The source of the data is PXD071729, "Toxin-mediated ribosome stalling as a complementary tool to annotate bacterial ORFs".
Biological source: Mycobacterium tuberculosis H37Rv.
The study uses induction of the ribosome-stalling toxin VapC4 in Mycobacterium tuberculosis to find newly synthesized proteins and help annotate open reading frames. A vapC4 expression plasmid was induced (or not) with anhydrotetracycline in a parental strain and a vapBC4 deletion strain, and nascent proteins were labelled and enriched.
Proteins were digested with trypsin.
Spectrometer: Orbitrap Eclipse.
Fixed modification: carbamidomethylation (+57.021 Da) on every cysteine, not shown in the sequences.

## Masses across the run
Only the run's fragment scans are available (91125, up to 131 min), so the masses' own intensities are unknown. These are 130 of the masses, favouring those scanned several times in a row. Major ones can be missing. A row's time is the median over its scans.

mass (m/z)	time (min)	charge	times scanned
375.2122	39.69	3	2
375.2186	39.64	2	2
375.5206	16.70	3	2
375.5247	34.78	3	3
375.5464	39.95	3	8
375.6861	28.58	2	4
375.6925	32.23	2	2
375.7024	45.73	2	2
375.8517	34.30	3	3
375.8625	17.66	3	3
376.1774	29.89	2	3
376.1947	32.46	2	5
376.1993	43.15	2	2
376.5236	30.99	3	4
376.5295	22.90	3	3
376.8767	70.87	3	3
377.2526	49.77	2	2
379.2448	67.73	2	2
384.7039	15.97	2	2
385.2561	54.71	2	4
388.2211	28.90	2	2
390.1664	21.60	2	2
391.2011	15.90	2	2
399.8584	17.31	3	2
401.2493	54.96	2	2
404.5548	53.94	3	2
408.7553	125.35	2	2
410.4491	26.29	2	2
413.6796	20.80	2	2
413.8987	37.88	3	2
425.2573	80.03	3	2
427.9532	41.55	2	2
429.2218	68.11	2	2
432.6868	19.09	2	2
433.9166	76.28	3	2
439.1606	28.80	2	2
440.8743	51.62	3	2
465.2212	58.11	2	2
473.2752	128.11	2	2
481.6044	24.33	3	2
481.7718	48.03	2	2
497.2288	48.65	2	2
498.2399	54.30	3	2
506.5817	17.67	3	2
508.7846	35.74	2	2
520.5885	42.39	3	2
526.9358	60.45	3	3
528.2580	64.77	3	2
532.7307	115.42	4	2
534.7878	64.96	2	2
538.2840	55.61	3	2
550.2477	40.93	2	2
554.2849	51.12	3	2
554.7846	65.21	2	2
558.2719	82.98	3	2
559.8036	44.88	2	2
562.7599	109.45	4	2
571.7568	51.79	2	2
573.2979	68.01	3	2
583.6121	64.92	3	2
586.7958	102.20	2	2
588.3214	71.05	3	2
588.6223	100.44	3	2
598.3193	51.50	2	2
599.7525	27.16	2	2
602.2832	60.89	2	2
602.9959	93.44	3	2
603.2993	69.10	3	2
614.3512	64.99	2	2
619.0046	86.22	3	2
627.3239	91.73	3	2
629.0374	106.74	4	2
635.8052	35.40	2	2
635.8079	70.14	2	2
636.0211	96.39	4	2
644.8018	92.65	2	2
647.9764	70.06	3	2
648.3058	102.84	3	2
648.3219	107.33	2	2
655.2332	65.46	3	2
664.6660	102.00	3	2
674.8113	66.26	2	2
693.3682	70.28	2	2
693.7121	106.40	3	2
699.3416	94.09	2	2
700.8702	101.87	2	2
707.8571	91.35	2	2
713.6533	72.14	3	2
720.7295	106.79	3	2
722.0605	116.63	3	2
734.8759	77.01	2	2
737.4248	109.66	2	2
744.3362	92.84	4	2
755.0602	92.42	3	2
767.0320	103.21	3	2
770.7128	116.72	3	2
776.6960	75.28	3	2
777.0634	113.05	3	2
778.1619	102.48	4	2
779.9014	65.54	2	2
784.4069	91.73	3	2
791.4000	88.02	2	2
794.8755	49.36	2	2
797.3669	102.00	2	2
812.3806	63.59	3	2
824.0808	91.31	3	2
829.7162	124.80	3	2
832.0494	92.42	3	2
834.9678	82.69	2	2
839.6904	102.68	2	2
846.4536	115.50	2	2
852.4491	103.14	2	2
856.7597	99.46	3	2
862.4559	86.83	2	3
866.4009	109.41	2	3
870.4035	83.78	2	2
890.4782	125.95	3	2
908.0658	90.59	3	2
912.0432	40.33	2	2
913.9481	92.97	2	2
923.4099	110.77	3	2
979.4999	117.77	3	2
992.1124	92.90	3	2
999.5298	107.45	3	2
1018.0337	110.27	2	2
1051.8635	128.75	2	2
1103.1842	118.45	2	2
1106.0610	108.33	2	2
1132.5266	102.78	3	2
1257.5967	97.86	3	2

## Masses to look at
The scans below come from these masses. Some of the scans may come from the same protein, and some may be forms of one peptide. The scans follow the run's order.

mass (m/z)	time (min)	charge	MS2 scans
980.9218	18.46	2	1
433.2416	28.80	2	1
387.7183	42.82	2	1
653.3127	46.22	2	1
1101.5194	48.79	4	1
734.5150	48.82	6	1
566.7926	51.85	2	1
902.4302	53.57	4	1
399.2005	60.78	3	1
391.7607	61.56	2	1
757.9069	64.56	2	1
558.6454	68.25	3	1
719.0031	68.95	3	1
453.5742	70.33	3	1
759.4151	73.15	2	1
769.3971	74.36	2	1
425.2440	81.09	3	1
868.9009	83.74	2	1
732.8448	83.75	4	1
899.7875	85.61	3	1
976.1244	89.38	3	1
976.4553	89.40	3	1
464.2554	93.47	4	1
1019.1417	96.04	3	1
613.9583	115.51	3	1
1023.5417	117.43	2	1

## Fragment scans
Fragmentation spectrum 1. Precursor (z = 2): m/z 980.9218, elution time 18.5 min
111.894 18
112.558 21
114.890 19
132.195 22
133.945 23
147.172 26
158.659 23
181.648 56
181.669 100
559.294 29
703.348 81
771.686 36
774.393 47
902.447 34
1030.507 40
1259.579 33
Peak identities:
559.29,y5
703.35,y7 +SG
774.39,y8 +A
902.45,y9 +Q
1030.51,y10 +Q
1259.58,y13 +GGD
Assignment: GTDAGGDQGGDQQASGGQQAR
Match probability: 90%
Protein: Transcription termination factor Rho (rho, P9WHF3)

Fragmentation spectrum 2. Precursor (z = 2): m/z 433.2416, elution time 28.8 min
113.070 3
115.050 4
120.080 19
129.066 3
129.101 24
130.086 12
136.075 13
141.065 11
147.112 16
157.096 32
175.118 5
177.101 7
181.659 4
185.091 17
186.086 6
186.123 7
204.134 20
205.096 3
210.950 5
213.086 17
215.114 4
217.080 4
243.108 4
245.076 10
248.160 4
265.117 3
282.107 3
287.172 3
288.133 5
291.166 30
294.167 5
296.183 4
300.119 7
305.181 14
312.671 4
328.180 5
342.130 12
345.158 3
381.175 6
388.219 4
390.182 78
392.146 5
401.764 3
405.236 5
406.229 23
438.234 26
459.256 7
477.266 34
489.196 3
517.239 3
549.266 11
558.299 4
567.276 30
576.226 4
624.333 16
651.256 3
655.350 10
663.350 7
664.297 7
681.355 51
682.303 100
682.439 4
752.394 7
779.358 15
Peak identities: no assignments
Assignment: no confident match

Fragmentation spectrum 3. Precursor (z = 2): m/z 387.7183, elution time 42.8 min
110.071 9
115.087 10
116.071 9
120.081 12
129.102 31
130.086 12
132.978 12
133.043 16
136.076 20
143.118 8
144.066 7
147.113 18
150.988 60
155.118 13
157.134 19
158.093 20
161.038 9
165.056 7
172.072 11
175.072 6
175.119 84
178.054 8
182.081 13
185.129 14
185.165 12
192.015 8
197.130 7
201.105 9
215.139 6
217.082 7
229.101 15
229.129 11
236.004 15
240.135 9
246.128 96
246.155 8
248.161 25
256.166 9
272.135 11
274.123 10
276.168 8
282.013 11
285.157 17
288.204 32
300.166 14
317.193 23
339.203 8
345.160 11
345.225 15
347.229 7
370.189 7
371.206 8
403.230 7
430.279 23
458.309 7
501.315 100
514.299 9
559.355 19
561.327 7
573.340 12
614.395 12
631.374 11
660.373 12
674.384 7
Peak identities:
175.12,y1 +R
246.16,y2 +A
317.19,y3 +A
430.28,y4 +I
501.32,y5 +A
614.40,y6 +L
274.12,b2 +CL
345.16,b3 +A
158.09,y1-NH3
229.13,y2-NH3
300.17,y3-NH3
133.04,a1
246.13,a2
256.17,internal-AIA
Assignment: CLAIAAR
Match probability: 99%
Protein: Glutamate--cysteine ligase EgtA (egtA, P9WPK7)

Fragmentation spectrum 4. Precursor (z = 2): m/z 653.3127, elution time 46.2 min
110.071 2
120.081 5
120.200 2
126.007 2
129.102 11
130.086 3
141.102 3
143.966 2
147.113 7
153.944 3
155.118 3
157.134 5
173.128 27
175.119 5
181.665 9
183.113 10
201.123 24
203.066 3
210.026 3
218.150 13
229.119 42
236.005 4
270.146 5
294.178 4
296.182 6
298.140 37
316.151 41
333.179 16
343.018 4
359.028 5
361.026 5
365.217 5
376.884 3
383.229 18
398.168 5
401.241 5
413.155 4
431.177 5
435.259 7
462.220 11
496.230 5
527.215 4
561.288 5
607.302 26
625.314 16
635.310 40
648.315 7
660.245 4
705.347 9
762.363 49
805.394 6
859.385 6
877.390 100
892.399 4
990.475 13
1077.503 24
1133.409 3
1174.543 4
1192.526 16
Peak identities:
147.11,y1 +K
218.15,y2 +A
333.18,y3 +D
462.22,y4 +E
561.29,y5 +V
648.32,y6 +S
705.35,y7 +G
762.36,y8 +G
877.39,y9 +N(deam)
990.48,y10 +I
1077.50,y11 +S
1192.53,y12 +D
229.12,b2 +LD
316.15,b3 +S
129.10,y1-H2O
130.09,y1-NH3
859.39,y9-H2O
298.14,b3-H2O
201.12,a2
203.07,internal-DS
431.18,internal-DSIN(deam)
Assignment: LDSIN(deam)GGSVEDAK
Match probability: 99%
Protein: Transcription termination factor Rho (rho, P9WHF3)

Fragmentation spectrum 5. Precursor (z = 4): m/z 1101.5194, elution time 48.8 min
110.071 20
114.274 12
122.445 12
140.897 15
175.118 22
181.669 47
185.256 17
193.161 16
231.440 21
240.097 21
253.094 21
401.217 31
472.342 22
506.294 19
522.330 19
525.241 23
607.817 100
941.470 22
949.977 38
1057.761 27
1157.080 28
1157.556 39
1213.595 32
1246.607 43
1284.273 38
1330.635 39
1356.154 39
Peak identities:
175.12,y1 +R
401.22,y3 +PE
607.82,y10^2
949.98,y16^2
1157.56,y20^2
1356.15,y24^2
1284.27,y35^3
941.47,y16-NH3^2
253.09,internal-HD
110.07,imm(H)
Assignment: SAQEHDKGDRPPSSEAPATQGEQTPTEQ(deam)IDSQSQQVRPER
Match probability: 35%
Also possible: SAQEHDKGDRPPSSEAPATQGEQTPTEQIDSQSQQVRPER picked at isotope +1, 10%; another sequence or form, 55%
Protein: Transcription termination factor Rho (rho, P9WHF3), if the peptide is right

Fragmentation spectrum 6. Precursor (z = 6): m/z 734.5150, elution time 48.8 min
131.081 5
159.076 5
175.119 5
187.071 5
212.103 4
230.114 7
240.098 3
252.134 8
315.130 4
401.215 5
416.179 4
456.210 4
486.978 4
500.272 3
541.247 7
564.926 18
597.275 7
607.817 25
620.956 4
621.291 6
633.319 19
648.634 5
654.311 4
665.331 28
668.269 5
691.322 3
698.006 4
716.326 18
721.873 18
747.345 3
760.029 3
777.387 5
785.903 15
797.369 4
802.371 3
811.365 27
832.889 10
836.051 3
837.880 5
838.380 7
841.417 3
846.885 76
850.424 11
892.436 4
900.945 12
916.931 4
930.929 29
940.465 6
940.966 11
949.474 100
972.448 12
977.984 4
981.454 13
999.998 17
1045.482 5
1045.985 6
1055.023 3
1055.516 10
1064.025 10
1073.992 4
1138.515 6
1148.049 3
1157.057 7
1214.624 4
Peak identities:
175.12,y1 +R
401.22,y3 +PE
500.27,y8^2
1214.62,y10 +SQ
607.82,y10^2
665.33,y11^2 +D
721.87,y12^2 +I
785.90,y13^2 +Q
850.42,y14^2 +E
900.95,y15^2 +T
949.47,y16^2 +P
633.32,y16^3
1000.00,y17^2 +T
1064.03,y18^2 +Q
1157.06,y20^2 +GE
159.08,b2 +SA
416.18,b4 +QE
668.27,b6 +HD
811.37,b15^2
541.25,b15^3
846.89,b16^2 +A
564.93,b16^3
597.28,b17^3 +P
930.93,b18^2 +A
620.96,b18^3
981.45,b19^2 +T
1045.48,b20^2 +Q
1073.99,b21^2 +G
716.33,b21^3
1138.52,b22^2 +E
777.39,y13-NH3^2
841.42,y14-H2O^2
892.44,y15-NH3^2
940.47,y16-H2O^2
940.97,y16-NH3^2
1055.02,y18-H2O^2
1055.52,y18-NH3^2
1148.05,y20-H2O^2
837.88,b16-H2O^2
972.45,b19-H2O^2
131.08,a2
187.07,internal-GE
212.10,internal-TQ-H2O
230.11,internal-TQ
315.13,internal-QGE
456.21,internal-EQTP
621.29,b18^3+i
838.38,b16-H2O^2+i
1045.99,b20^2+i
Assignment: SAQEHDKGDRPPSSEAPATQGEQTPTEQIDSQSQQVRPER
Match probability: 99%
Protein: Transcription termination factor Rho (rho, P9WHF3)

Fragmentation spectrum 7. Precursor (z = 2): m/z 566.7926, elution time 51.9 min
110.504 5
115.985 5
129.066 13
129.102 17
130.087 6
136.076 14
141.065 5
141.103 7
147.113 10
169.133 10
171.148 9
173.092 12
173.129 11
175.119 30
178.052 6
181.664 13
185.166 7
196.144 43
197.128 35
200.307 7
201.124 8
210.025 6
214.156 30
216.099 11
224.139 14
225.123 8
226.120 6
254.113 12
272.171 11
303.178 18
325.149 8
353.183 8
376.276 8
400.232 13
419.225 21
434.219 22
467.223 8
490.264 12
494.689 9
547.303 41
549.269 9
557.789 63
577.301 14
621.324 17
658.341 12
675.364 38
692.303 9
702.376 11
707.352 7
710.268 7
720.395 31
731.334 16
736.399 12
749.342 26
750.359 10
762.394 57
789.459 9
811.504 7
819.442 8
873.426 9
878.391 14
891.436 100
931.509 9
Peak identities:
175.12,y1 +R
303.18,y2 +Q
434.22,y3 +M
547.30,y4 +L
675.36,y5 +Q
762.39,y6 +S
891.44,y7 +E
658.34,y5-NH3
873.43,y7-H2O
224.14,b2-H2O
225.12,b2-NH3
353.18,b3-H2O
214.16,a2
557.79,prec-H2O^2
216.10,internal-SQ
Assignment: QIESQLMQR
Match probability: 99%
Protein: Protein translocase subunit SecY (secY, P9WGN3)
Further peaks fit a co-eluting peptide: KSELYVVEGDSAGGSAK, charge 3, m/z 566.28; its peaks: y1 147.11, y5 419.23, y6 490.26, b5 621.32, b6 720.40, y9 749.34, y10 878.39

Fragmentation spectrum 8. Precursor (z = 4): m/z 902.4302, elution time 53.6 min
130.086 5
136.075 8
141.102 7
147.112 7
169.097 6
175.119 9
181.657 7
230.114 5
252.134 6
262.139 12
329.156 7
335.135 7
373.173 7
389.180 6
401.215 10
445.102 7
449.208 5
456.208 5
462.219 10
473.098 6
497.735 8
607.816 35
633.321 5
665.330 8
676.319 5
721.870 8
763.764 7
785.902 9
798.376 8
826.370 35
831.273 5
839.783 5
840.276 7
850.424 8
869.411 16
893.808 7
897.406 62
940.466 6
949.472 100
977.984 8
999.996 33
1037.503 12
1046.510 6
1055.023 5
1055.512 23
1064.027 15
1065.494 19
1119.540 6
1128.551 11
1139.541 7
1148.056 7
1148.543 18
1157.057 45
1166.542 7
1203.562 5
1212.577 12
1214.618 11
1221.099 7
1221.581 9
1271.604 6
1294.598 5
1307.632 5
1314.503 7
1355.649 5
Compared with scan 6, the neutral mass is about 795.35 Da lighter. The peaks in common include scan 6's y12^2, y13^2, y14^2, y16^2, y16^3, y17^2, y18^2 and y20^2. Moved by the same mass, divided by the ion's charge: scan 6's b16^2 to 449.21 (b9^2 here), b21^2 to 676.32 (b14^2 here).
Peak identities:
175.12,y1 +R
401.22,y3 +PE
1214.62,y10
607.82,y10^2
665.33,y11^2 +D
721.87,y12^2 +I
785.90,y13^2 +Q
850.42,y14^2 +E
949.47,y16^2 +PT
633.32,y16^3
1000.00,y17^2 +T
1064.03,y18^2 +Q
1128.55,y19^2 +E
1157.06,y20^2 +G
1221.10,y21^2 +Q
1271.60,y22^2 +T
1355.65,y24^2 +PA
329.16,b3 +GDR
262.14,b5^2 +PP
826.37,b8 +SSE
897.41,b9 +A
449.21,b9^2
497.74,b10^2 +P
1065.49,b11 +A
1166.54,b12 +T
1294.60,b13 +Q
676.32,b14^2 +G
1139.54,b22^2
940.47,y16-H2O^2
1055.02,y18-H2O^2
1055.51,y18-NH3^2
1119.54,y19-H2O^2
1148.06,y20-H2O^2
1212.58,y21-NH3^2
1148.54,b12-H2O
798.38,a8
869.41,a9
1037.50,a11
141.10,internal-AP-CO
169.10,internal-AP
230.11,internal-TQ
456.21,internal-EQTP
Assignment: GDRPPSSEAPATQGEQTPTEQIDSQSQQVRPER
Match probability: 99%
Protein: Transcription termination factor Rho (rho, P9WHF3)

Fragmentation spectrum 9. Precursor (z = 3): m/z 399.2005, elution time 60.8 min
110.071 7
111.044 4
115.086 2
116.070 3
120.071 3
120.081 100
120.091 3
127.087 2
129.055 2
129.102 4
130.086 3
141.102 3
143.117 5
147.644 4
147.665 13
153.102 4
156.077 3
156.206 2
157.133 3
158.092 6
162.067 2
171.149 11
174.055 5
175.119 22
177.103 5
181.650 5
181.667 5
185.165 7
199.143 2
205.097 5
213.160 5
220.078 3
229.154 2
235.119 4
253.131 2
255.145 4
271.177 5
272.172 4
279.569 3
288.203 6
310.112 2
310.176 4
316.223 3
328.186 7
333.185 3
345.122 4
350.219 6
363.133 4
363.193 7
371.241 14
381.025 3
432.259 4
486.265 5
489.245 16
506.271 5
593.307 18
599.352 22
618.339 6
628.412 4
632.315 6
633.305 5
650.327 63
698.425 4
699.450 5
Peak identities: no assignments
Assignment: unidentified

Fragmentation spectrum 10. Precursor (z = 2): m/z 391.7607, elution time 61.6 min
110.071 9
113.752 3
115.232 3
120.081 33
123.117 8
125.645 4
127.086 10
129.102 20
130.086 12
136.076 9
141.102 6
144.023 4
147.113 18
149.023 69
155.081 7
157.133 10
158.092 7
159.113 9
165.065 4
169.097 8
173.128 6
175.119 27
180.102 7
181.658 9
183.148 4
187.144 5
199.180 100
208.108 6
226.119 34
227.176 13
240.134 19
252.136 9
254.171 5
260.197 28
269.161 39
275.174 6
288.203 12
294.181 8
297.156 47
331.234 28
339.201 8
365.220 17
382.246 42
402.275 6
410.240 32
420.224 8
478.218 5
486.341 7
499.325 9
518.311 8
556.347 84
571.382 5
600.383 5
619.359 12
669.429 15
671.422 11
Peak identities:
147.11,y1 +K
260.20,y2 +L
331.23,y3 +A
402.28,y4 +A
499.33,y5 +P
556.35,y6 +G
669.43,y7 +I
227.18,b2 +LI
129.10,y1-H2O
130.09,y1-NH3
199.18,a2
226.12,internal-GPA
240.13,internal-PAA
297.16,internal-GPAA
339.20,internal-IGPA
Assignment: LIGPAALK
Match probability: 99%
Protein: Probable enoyl-CoA hydratase EchA18 (Enoyl hydrase) (Unsaturated acyl-CoA hydratase) (Crotonase) (echA18, O50402)

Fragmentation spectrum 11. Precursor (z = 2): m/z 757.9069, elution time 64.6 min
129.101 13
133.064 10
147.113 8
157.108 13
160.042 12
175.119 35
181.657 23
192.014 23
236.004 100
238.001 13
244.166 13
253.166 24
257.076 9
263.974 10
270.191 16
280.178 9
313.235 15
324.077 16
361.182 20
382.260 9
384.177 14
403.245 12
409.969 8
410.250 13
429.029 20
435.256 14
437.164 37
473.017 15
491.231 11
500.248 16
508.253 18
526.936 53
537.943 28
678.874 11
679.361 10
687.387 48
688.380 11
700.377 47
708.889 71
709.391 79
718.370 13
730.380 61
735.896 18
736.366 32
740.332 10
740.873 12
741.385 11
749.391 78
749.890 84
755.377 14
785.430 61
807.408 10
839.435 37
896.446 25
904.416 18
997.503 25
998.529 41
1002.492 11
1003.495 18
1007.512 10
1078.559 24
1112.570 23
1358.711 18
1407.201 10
Peak identities:
175.12,y1 +R
730.38,y7
508.25,y10^2 +AVD
1112.57,y11 +P
1358.71,y13 +VF
403.25,b3 +RVF
785.43,b7
998.53,b9 +VN
157.11,y1-H2O
500.25,y5-NH3
997.50,y10-H2O
1078.56,b10-NH3
749.39,prec-NH3^2
749.89,prec-NH3^2+i
Assignment: RVFPAVDVNPSGTR
Match probability: 90%
Protein: Transcription termination factor Rho (rho, P9WHF3)

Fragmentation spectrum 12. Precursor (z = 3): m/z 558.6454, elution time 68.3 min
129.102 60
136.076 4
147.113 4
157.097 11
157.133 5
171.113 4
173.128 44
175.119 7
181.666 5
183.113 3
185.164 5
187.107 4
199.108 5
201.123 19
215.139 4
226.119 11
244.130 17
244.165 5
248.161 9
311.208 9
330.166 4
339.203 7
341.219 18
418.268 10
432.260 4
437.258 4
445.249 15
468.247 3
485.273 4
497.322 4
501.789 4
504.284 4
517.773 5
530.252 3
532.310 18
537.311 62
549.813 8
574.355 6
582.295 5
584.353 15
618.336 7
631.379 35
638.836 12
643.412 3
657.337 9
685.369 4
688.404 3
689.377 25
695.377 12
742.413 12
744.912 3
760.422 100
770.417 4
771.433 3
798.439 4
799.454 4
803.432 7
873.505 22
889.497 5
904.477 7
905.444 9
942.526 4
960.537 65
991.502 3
Peak identities:
147.11,y1 +K
244.17,y2 +P
341.22,y3 +P
171.11,y3^2
504.28,y4 +Y
688.40,y6 +AL
991.50,y9 +DST
584.35,b6
129.10,y1-H2O
244.13,y4-NH3^2
136.08,imm(Y)
Assignment: RILSGGVDSTALYPPK
Match probability: 90%
Protein: Transcription termination factor Rho (rho, P9WHF3)

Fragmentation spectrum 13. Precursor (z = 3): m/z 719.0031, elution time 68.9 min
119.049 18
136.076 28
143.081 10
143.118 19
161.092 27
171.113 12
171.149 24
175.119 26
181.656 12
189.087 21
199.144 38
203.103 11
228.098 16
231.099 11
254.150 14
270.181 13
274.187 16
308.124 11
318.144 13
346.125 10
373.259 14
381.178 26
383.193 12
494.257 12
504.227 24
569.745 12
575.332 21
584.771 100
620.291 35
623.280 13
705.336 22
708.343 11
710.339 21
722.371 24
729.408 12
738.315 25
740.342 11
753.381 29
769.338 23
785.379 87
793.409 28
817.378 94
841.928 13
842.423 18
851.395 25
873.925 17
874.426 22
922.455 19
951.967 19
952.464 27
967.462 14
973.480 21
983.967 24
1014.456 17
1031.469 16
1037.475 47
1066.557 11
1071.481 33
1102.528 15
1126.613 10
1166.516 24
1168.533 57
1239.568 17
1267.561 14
Peak identities:
175.12,y1 +R
274.19,y2 +V
769.34,y6
1031.47,y8 +YV
623.28,y10^2 +DV
740.34,y12^2 +PH
817.38,y14^2 +PG
873.93,y15^2 +L
983.97,y17^2 +GY
189.09,b2 +TS
705.34,y6-CH4SO
708.34,y12-CH4SO^2
785.38,y14-CH4SO^2
951.97,y17-CH4SO^2
228.10,b3-H2O
504.23,b10-H2O^2
161.09,a2
308.12,internal-SGY
136.08,imm(Y)
874.43,y15^2+i
952.46,y17-CH4SO^2+i
Assignment: TSGYLPGPHDVYVSM(ox)NM(ox)VR
Match probability: 99%
Protein: Transcription termination factor Rho (rho, P9WHF3)

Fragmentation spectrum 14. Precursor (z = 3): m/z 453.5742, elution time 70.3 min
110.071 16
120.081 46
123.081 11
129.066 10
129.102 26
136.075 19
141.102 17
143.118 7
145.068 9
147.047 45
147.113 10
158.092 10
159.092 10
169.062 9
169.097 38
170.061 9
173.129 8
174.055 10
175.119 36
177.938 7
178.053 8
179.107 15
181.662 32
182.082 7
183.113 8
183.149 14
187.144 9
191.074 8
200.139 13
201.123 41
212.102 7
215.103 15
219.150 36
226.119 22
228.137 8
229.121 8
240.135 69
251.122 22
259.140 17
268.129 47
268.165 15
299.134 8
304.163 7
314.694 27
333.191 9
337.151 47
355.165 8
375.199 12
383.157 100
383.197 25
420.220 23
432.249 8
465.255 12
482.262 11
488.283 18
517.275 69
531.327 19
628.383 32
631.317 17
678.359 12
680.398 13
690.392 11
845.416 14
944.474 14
Peak identities:
175.12,y1 +R
333.19,y3 +GT
420.22,y4 +S
517.28,y5 +P
259.14,y5^2
631.32,y6 +N
845.42,y8 +DV
944.47,y9 +V
158.09,y1-NH3
219.15,a2
268.17,internal-PAV
299.13,internal-NPS
482.26,internal-PAVDV
120.08,imm(F)
Assignment: VFPAVDVNPSGTR
Match probability: 99%
Protein: Transcription termination factor Rho (rho, P9WHF3)

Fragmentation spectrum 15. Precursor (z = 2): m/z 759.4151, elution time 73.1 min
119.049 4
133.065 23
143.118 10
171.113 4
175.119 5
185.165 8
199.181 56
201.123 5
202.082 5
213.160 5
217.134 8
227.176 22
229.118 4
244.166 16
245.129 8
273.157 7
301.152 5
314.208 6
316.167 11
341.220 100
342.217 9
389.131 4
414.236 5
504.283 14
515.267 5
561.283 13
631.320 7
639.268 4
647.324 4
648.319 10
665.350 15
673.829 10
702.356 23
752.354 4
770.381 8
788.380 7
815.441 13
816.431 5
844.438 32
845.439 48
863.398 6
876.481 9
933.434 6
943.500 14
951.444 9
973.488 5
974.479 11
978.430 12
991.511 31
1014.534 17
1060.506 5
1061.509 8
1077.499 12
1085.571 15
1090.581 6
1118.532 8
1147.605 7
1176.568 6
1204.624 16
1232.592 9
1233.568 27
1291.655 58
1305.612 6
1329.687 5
Relative to scan 12, this peptide measures about 156.10 Da lighter. The peaks in common include that scan's y2, y3, y4 and y9.
Peak identities:
244.17,y2 +PK
341.22,y3 +P
504.28,y4 +Y
876.48,y8
991.51,y9 +D
1090.58,y10 +V
1147.61,y11 +G
1204.62,y12 +G
1291.66,y13 +S
227.18,b2 +IL
314.21,b3 +S
974.48,y9-NH3
199.18,a2
201.12,internal-LS
202.08,internal-SGG
301.15,internal-SGGV
Assignment: ILSGGVDSTALYPPK
Match probability: 99%
Protein: Transcription termination factor Rho (rho, P9WHF3)
Further peaks fit a co-eluting peptide: STPFAAQLAAENAAR, charge 2, m/z 759.39; its peaks: y1 175.12, y6 631.32, y7 702.36, y8 815.44, b8 816.43, y9 943.50, y10 1014.53, y11 1085.57, y13 1329.69

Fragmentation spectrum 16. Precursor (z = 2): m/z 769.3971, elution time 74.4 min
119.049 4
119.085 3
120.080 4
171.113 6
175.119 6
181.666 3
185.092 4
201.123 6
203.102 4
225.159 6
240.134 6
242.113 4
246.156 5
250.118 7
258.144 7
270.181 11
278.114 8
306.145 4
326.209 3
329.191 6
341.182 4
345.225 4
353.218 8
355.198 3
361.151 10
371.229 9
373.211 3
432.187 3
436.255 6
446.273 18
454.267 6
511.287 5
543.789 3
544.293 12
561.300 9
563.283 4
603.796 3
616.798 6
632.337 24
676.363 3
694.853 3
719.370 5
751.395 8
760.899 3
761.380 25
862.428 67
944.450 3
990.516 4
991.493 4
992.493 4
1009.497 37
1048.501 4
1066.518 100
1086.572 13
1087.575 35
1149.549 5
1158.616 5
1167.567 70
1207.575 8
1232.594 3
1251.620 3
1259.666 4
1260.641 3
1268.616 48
Peak identities:
175.12,y1 +R
246.16,y2 +A
345.23,y3 +V
446.27,y4 +T
561.30,y5 +D
632.34,y6 +A
761.38,y7 +E
862.43,y8 +T
1009.50,y9 +F
1066.52,y10 +G
1167.57,y11 +T
1268.62,y12 +T
171.11,b2 +LG
270.18,b3 +V
371.23,b4 +T
676.36,b7 +TGF
991.49,y9-H2O
1048.50,y10-H2O
1149.55,y11-H2O
353.22,b4-H2O
454.27,b5-H2O
511.29,b6-H2O
185.09,internal-TT-H2O
201.12,internal-VT
203.10,internal-TT
240.13,internal-GVT-H2O
258.14,internal-GVT
306.15,internal-TGF
120.08,imm(F)
992.49,y9-H2O+i
Assignment: LGVTTGFTEADTVAR
Match probability: 99%
Protein: Probable enoyl-CoA hydratase EchA18 (Enoyl hydrase) (Unsaturated acyl-CoA hydratase) (Crotonase) (echA18, O50402)

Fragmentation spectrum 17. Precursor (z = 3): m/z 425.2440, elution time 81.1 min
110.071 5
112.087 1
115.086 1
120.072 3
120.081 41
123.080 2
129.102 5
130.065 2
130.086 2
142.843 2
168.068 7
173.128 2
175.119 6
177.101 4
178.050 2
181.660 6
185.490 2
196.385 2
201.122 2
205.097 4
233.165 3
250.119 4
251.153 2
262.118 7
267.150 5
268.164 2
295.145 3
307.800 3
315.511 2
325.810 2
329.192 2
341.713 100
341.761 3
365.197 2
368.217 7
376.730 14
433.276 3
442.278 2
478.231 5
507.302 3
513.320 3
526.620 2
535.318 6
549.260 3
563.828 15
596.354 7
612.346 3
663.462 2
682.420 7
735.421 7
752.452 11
Peak identities:
175.12,y1 +R
329.19,y3 +PG
752.45,y7
376.73,y7^2
433.28,y8^2 +I
535.32,y10^2 +GF
563.83,y11^2 +G
205.10,b2 +FG
262.12,b3 +G
735.42,y7-NH3
368.22,y7-NH3^2
177.10,a2
268.16,internal-IPG
112.09,imm(R-NH3)
120.08,imm(F)
Assignment: FGGFIPGIRPGR
Match probability: 99%
Protein: Protein translocase subunit SecY (secY, P9WGN3)

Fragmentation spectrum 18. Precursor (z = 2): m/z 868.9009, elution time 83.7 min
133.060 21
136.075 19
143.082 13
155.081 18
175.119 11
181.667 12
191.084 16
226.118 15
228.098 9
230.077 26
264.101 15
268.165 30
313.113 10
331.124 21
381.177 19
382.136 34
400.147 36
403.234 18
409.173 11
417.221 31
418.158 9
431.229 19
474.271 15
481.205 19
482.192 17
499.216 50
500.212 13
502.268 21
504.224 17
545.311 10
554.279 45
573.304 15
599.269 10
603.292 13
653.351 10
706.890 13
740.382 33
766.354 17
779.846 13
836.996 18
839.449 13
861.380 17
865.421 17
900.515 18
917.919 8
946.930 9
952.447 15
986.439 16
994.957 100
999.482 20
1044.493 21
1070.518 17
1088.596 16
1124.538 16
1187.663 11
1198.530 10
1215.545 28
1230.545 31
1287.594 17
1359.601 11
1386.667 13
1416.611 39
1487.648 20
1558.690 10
Peak identities:
133.06,y1 +N
264.10,y2 +M
1215.55,y11
409.17,b4
1124.54,b11
1287.59,b12 +Y
1386.67,b13 +V
1198.53,y11-NH3
599.27,y11-H2O^2
766.35,y14-NH3^2
228.10,b3-H2O
381.18,a4
136.08,imm(Y)
Assignment: TSGYLPGPHDVYVSMN
Match probability: 90%
Protein: Transcription termination factor Rho (rho, P9WHF3)

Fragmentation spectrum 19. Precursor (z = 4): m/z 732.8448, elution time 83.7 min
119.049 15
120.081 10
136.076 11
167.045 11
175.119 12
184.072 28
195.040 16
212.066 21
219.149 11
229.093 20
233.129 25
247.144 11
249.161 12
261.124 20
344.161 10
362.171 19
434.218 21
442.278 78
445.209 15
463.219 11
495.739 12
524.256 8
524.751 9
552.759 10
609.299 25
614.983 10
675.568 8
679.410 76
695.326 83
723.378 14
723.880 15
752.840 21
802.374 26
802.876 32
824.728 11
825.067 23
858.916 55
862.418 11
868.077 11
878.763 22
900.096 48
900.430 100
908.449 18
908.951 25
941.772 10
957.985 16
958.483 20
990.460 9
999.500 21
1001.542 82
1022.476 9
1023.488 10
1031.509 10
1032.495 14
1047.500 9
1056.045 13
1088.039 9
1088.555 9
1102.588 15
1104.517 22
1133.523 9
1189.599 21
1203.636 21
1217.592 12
Peak identities:
175.12,y1 +R
434.22,y3 +MQ
552.76,y9^2
695.33,y11^2 +ER
752.84,y12^2 +D
802.37,y13^2 +V
858.92,y14^2 +L
908.45,y15^2 +V
957.99,y16^2 +V
1031.51,y17^2 +M(ox)
1088.04,y18^2 +L
824.73,y20^3 +CH
900.10,y22^3 +PE
229.09,b2 +NN
999.50,y17-CH4SO^2
1056.05,y18-CH4SO^2
212.07,b2-NH3
802.88,y13^2+i
825.07,y20^3+i
900.43,y22^3+i
908.95,y15^2+i
958.48,y16^2+i
Assignment: NNPECHLM(ox)VVLVDERPEEVTDMQR picked at isotope +2
Match probability: 99%
Protein: Transcription termination factor Rho (rho, P9WHF3)

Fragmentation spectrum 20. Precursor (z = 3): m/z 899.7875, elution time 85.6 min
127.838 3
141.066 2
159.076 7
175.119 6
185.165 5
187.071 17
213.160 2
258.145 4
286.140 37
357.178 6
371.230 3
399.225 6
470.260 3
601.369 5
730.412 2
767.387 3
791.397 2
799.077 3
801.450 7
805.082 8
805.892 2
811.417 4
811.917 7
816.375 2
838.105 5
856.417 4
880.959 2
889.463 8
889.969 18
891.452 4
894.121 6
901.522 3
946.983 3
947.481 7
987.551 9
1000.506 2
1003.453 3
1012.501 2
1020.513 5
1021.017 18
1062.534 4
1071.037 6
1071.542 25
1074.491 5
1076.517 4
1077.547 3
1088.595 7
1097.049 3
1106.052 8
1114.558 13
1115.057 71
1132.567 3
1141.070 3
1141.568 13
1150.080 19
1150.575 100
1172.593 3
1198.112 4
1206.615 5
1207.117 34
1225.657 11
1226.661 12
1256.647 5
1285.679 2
Peak identities:
175.12,y1 +R
601.37,y5
730.41,y6 +E
801.45,y7 +A
987.55,y9 +SV
1088.60,y10 +T
1225.66,y11 +H
811.42,y15^2
889.46,y16^2 +R
946.98,y17^2 +D
1020.51,y18^2 +F
1071.04,y19^2 +T
1114.56,y20^2 +S
1150.08,y21^2 +A
1206.62,y22^2 +I
187.07,b2 +GE
286.14,b3 +V
399.23,b4 +I
470.26,b5 +A
1141.07,b22^2
880.96,y16-NH3^2
1062.53,y19-NH3^2
1106.05,y20-NH3^2
1141.57,y21-NH3^2
1198.11,y22-NH3^2
159.08,a2
258.15,a3
371.23,a4
894.12,prec-NH3^3
811.92,y15^2+i
947.48,y17^2+i
1226.66,y11+i
Assignment: GEVIASTFDRPPSDHTSVAELAIER
Match probability: 99%
Protein: Transcription termination factor Rho (rho, P9WHF3)

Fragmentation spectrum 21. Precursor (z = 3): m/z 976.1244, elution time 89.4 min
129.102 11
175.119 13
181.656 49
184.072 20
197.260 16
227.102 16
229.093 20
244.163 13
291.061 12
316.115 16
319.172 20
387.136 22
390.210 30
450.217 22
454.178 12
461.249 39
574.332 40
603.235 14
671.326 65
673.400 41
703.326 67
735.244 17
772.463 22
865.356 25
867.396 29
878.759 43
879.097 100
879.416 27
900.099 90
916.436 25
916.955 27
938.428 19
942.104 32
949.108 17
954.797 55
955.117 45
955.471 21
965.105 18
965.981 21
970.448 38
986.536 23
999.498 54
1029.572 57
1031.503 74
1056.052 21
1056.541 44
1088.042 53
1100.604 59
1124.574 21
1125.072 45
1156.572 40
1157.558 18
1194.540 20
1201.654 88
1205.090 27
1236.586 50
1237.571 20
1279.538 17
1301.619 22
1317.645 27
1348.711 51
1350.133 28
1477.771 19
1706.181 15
Peak identities:
175.12,y1 +R
450.22,y3 +M(ox)Q
703.33,y11^2
916.44,y15^2
965.98,y16^2 +V
1031.50,y17^2 +M
1088.04,y18^2 +L
1156.57,y19^2 +H
1236.59,y20^2 +C
900.10,y22^3 +PE
229.09,b2 +NN
865.36,b7
1194.54,b10 +MVV
671.33,y11-CH4SO^2
999.50,y17-CH4SO^2
1124.57,y19-CH4SO^2
735.24,b6-NH3
970.45,prec-NH3^3
387.14,internal-PEC
1125.07,y19-CH4SO^2+i
Assignment: NNPECHLMVVLVDERPEEVTDM(ox)QR
Match probability: 90%
Protein: Transcription termination factor Rho (rho, P9WHF3)

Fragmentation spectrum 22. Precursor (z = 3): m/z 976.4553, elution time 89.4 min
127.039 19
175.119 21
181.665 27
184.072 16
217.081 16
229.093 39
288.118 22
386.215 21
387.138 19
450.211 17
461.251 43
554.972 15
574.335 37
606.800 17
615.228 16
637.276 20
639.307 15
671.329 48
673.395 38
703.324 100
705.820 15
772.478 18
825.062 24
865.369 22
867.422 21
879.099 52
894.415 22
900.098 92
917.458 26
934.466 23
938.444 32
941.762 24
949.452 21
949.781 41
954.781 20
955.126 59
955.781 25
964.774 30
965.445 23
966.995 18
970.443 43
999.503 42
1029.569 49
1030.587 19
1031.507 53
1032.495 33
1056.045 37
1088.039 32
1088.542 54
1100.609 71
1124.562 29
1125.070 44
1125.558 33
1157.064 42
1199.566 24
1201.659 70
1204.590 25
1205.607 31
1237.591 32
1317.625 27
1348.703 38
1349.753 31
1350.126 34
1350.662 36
Peak identities:
175.12,y1 +R
450.21,y3 +M(ox)Q
894.42,y7
703.32,y11^2
1031.51,y17^2
1088.04,y18^2 +L
900.10,y22^3
229.09,b2 +NN
615.23,b5 +PEC
865.37,b7 +HL
386.22,y3-CH4SO
671.33,y11-CH4SO^2
999.50,y17-CH4SO^2
1056.05,y18-CH4SO^2
970.44,prec-NH3^3
1088.54,y18^2+i
Assignment: NNPECHLMVVLVDERPEEVTDM(ox)QR picked at isotope +1
Match probability: 90%
Protein: Transcription termination factor Rho (rho, P9WHF3)

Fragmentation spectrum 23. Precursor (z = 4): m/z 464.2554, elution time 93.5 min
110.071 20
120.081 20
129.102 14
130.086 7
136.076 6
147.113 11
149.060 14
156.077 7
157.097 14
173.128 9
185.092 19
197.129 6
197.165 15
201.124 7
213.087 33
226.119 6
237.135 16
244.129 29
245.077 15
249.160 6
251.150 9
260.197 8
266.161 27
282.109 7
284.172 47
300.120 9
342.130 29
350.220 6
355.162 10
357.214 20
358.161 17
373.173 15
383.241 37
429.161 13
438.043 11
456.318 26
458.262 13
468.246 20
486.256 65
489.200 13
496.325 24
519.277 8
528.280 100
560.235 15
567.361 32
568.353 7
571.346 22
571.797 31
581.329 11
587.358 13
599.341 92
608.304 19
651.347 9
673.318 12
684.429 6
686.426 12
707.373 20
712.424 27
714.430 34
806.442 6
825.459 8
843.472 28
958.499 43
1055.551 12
Peak identities:
147.11,y1 +K
284.17,y2 +H
383.24,y3 +V
496.33,y4 +I
567.36,y5 +A
714.43,y6 +F
843.47,y7 +E
958.50,y8 +D
1055.55,y9 +P
528.28,y9^2
571.80,y10^2 +S
244.13,b2 +KD
373.17,b3 +E
486.26,b4 +L
599.34,b5 +L
712.42,b6 +L
129.10,y1-H2O
130.09,y1-NH3
266.16,y2-H2O
825.46,y7-H2O
519.28,y9-H2O^2
226.12,b2-H2O
355.16,b3-H2O
468.25,b4-H2O
581.33,b5-H2O
458.26,a4
571.35,a5
684.43,a6
157.10,internal-SP-CO
173.13,internal-LS-CO
185.09,internal-SP
201.12,internal-LS
213.09,internal-PD
237.14,internal-VH
245.08,internal-DE
282.11,internal-SPD-H2O
300.12,internal-SPD
342.13,internal-PDE
350.22,internal-IVH
358.16,internal-DEL
429.16,internal-SPDE
489.20,internal-PDEF
560.24,internal-PDEFA
673.32,internal-PDEFAI
110.07,imm(H)
120.08,imm(F)
Assignment: KDELLLSPDEFAIVHK
Match probability: 99%
Protein: Transcription termination factor Rho (rho, P9WHF3)
Further peaks fit a co-eluting peptide: IHLDEVVMPVLK, charge 3, m/z 464.94; its peaks: b2 251.15, y2 260.20, y4 456.32, y5 587.36, b5 608.30, y6 686.43, b6 707.37, b7 806.44

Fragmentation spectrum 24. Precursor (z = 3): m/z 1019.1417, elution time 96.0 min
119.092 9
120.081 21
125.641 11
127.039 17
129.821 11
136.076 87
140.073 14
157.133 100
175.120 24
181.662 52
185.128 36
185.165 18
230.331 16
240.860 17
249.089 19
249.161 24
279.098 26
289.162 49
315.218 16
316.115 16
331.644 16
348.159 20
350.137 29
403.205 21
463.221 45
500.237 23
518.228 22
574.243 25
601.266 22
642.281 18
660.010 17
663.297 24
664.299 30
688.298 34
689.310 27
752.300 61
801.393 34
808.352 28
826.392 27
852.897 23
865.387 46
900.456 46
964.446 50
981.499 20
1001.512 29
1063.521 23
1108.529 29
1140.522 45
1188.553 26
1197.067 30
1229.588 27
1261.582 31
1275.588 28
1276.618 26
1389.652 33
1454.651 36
Peak identities: no assignments
Assignment: unidentified

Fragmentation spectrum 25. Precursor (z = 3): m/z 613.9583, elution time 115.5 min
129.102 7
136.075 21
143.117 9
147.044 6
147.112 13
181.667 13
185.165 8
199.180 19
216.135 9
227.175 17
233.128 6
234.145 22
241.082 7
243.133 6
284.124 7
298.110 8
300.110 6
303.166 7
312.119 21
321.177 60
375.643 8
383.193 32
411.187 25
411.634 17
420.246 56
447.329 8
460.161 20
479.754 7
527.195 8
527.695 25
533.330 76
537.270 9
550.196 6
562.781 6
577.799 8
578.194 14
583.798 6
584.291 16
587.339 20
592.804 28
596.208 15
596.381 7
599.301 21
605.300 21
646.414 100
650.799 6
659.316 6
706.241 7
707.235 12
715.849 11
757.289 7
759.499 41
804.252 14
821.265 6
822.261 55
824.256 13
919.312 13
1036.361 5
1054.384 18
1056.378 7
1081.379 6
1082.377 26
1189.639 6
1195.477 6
Peak identities: no assignments
Assignment: unidentified

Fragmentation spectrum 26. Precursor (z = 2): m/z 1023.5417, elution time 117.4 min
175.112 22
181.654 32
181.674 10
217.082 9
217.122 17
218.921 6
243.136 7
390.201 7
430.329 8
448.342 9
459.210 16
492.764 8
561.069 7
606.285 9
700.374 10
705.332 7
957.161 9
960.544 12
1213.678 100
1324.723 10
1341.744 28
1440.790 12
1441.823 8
Peak identities:
960.54,y8
1213.68,y11 +PGV
1341.74,y12 +Q
1440.79,y13 +V
217.08,b2 +SE
459.21,b4 +LE
606.29,b5 +F
705.33,b6 +V
1324.72,y12-NH3
243.14,internal-EL
390.20,internal-LEF
Assignment: SELEFVQPGVLLETLESR
Match probability: 90%
Protein: Conserved protein (Rv2410c, P71733)

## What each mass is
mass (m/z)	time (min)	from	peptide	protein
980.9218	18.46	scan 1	GTDAGGDQGGDQQASGGQQAR	rho
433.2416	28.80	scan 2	unknown	-
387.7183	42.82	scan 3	CLAIAAR	egtA
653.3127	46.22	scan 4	LDSIN(deam)GGSVEDAK	rho
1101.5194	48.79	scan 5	SAQEHDKGDRPPSSEAPATQGEQTPTEQ(deam)IDSQSQQVRPER (only a guess)	rho, if the peptide is right
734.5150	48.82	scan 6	SAQEHDKGDRPPSSEAPATQGEQTPTEQIDSQSQQVRPER	rho
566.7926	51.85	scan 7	QIESQLMQR	secY
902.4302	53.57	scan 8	GDRPPSSEAPATQGEQTPTEQIDSQSQQVRPER	rho
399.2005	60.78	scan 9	unknown	-
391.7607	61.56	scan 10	LIGPAALK	echA18
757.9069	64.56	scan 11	RVFPAVDVNPSGTR	rho
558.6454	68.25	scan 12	RILSGGVDSTALYPPK	rho
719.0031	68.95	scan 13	TSGYLPGPHDVYVSM(ox)NM(ox)VR	rho
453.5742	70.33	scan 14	VFPAVDVNPSGTR	rho
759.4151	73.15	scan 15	ILSGGVDSTALYPPK	rho
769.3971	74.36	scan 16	LGVTTGFTEADTVAR	echA18
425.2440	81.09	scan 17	FGGFIPGIRPGR	secY
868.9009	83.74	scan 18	TSGYLPGPHDVYVSMN	rho
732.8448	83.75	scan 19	NNPECHLM(ox)VVLVDERPEEVTDMQR picked at isotope +2	rho
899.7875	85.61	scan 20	GEVIASTFDRPPSDHTSVAELAIER	rho
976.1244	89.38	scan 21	NNPECHLMVVLVDERPEEVTDM(ox)QR	rho
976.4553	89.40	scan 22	NNPECHLMVVLVDERPEEVTDM(ox)QR picked at isotope +1	rho
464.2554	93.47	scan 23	KDELLLSPDEFAIVHK	rho
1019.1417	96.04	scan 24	unknown	-
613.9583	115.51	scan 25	unknown	-
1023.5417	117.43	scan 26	SELEFVQPGVLLETLESR	Conserved protein (P71733)

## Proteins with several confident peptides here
- Scans 1, 4, 6, 8, 11, 12, 13, 14, 15, 18, 19, 20, 21, 22 and 23: 13 peptides of Transcription termination factor Rho (rho, P9WHF3). These scans cover residues 85-124, 163-183, 241-259, 294-306, 373-396, 400-424, 458-473 and 528-557 of its 602 residues. Scan 5 may belong here too.
- Scans 7 and 17: 2 peptides of Protein translocase subunit SecY (secY, P9WGN3). These scans cover residues 352-363 and 426-434 of its 441 residues.
- Scans 10 and 16: 2 peptides of Probable enoyl-CoA hydratase EchA18 (Enoyl hydrase) (Unsaturated acyl-CoA hydratase) (Crotonase) (echA18, O50402). These scans cover residues 174-196 of its 213 residues.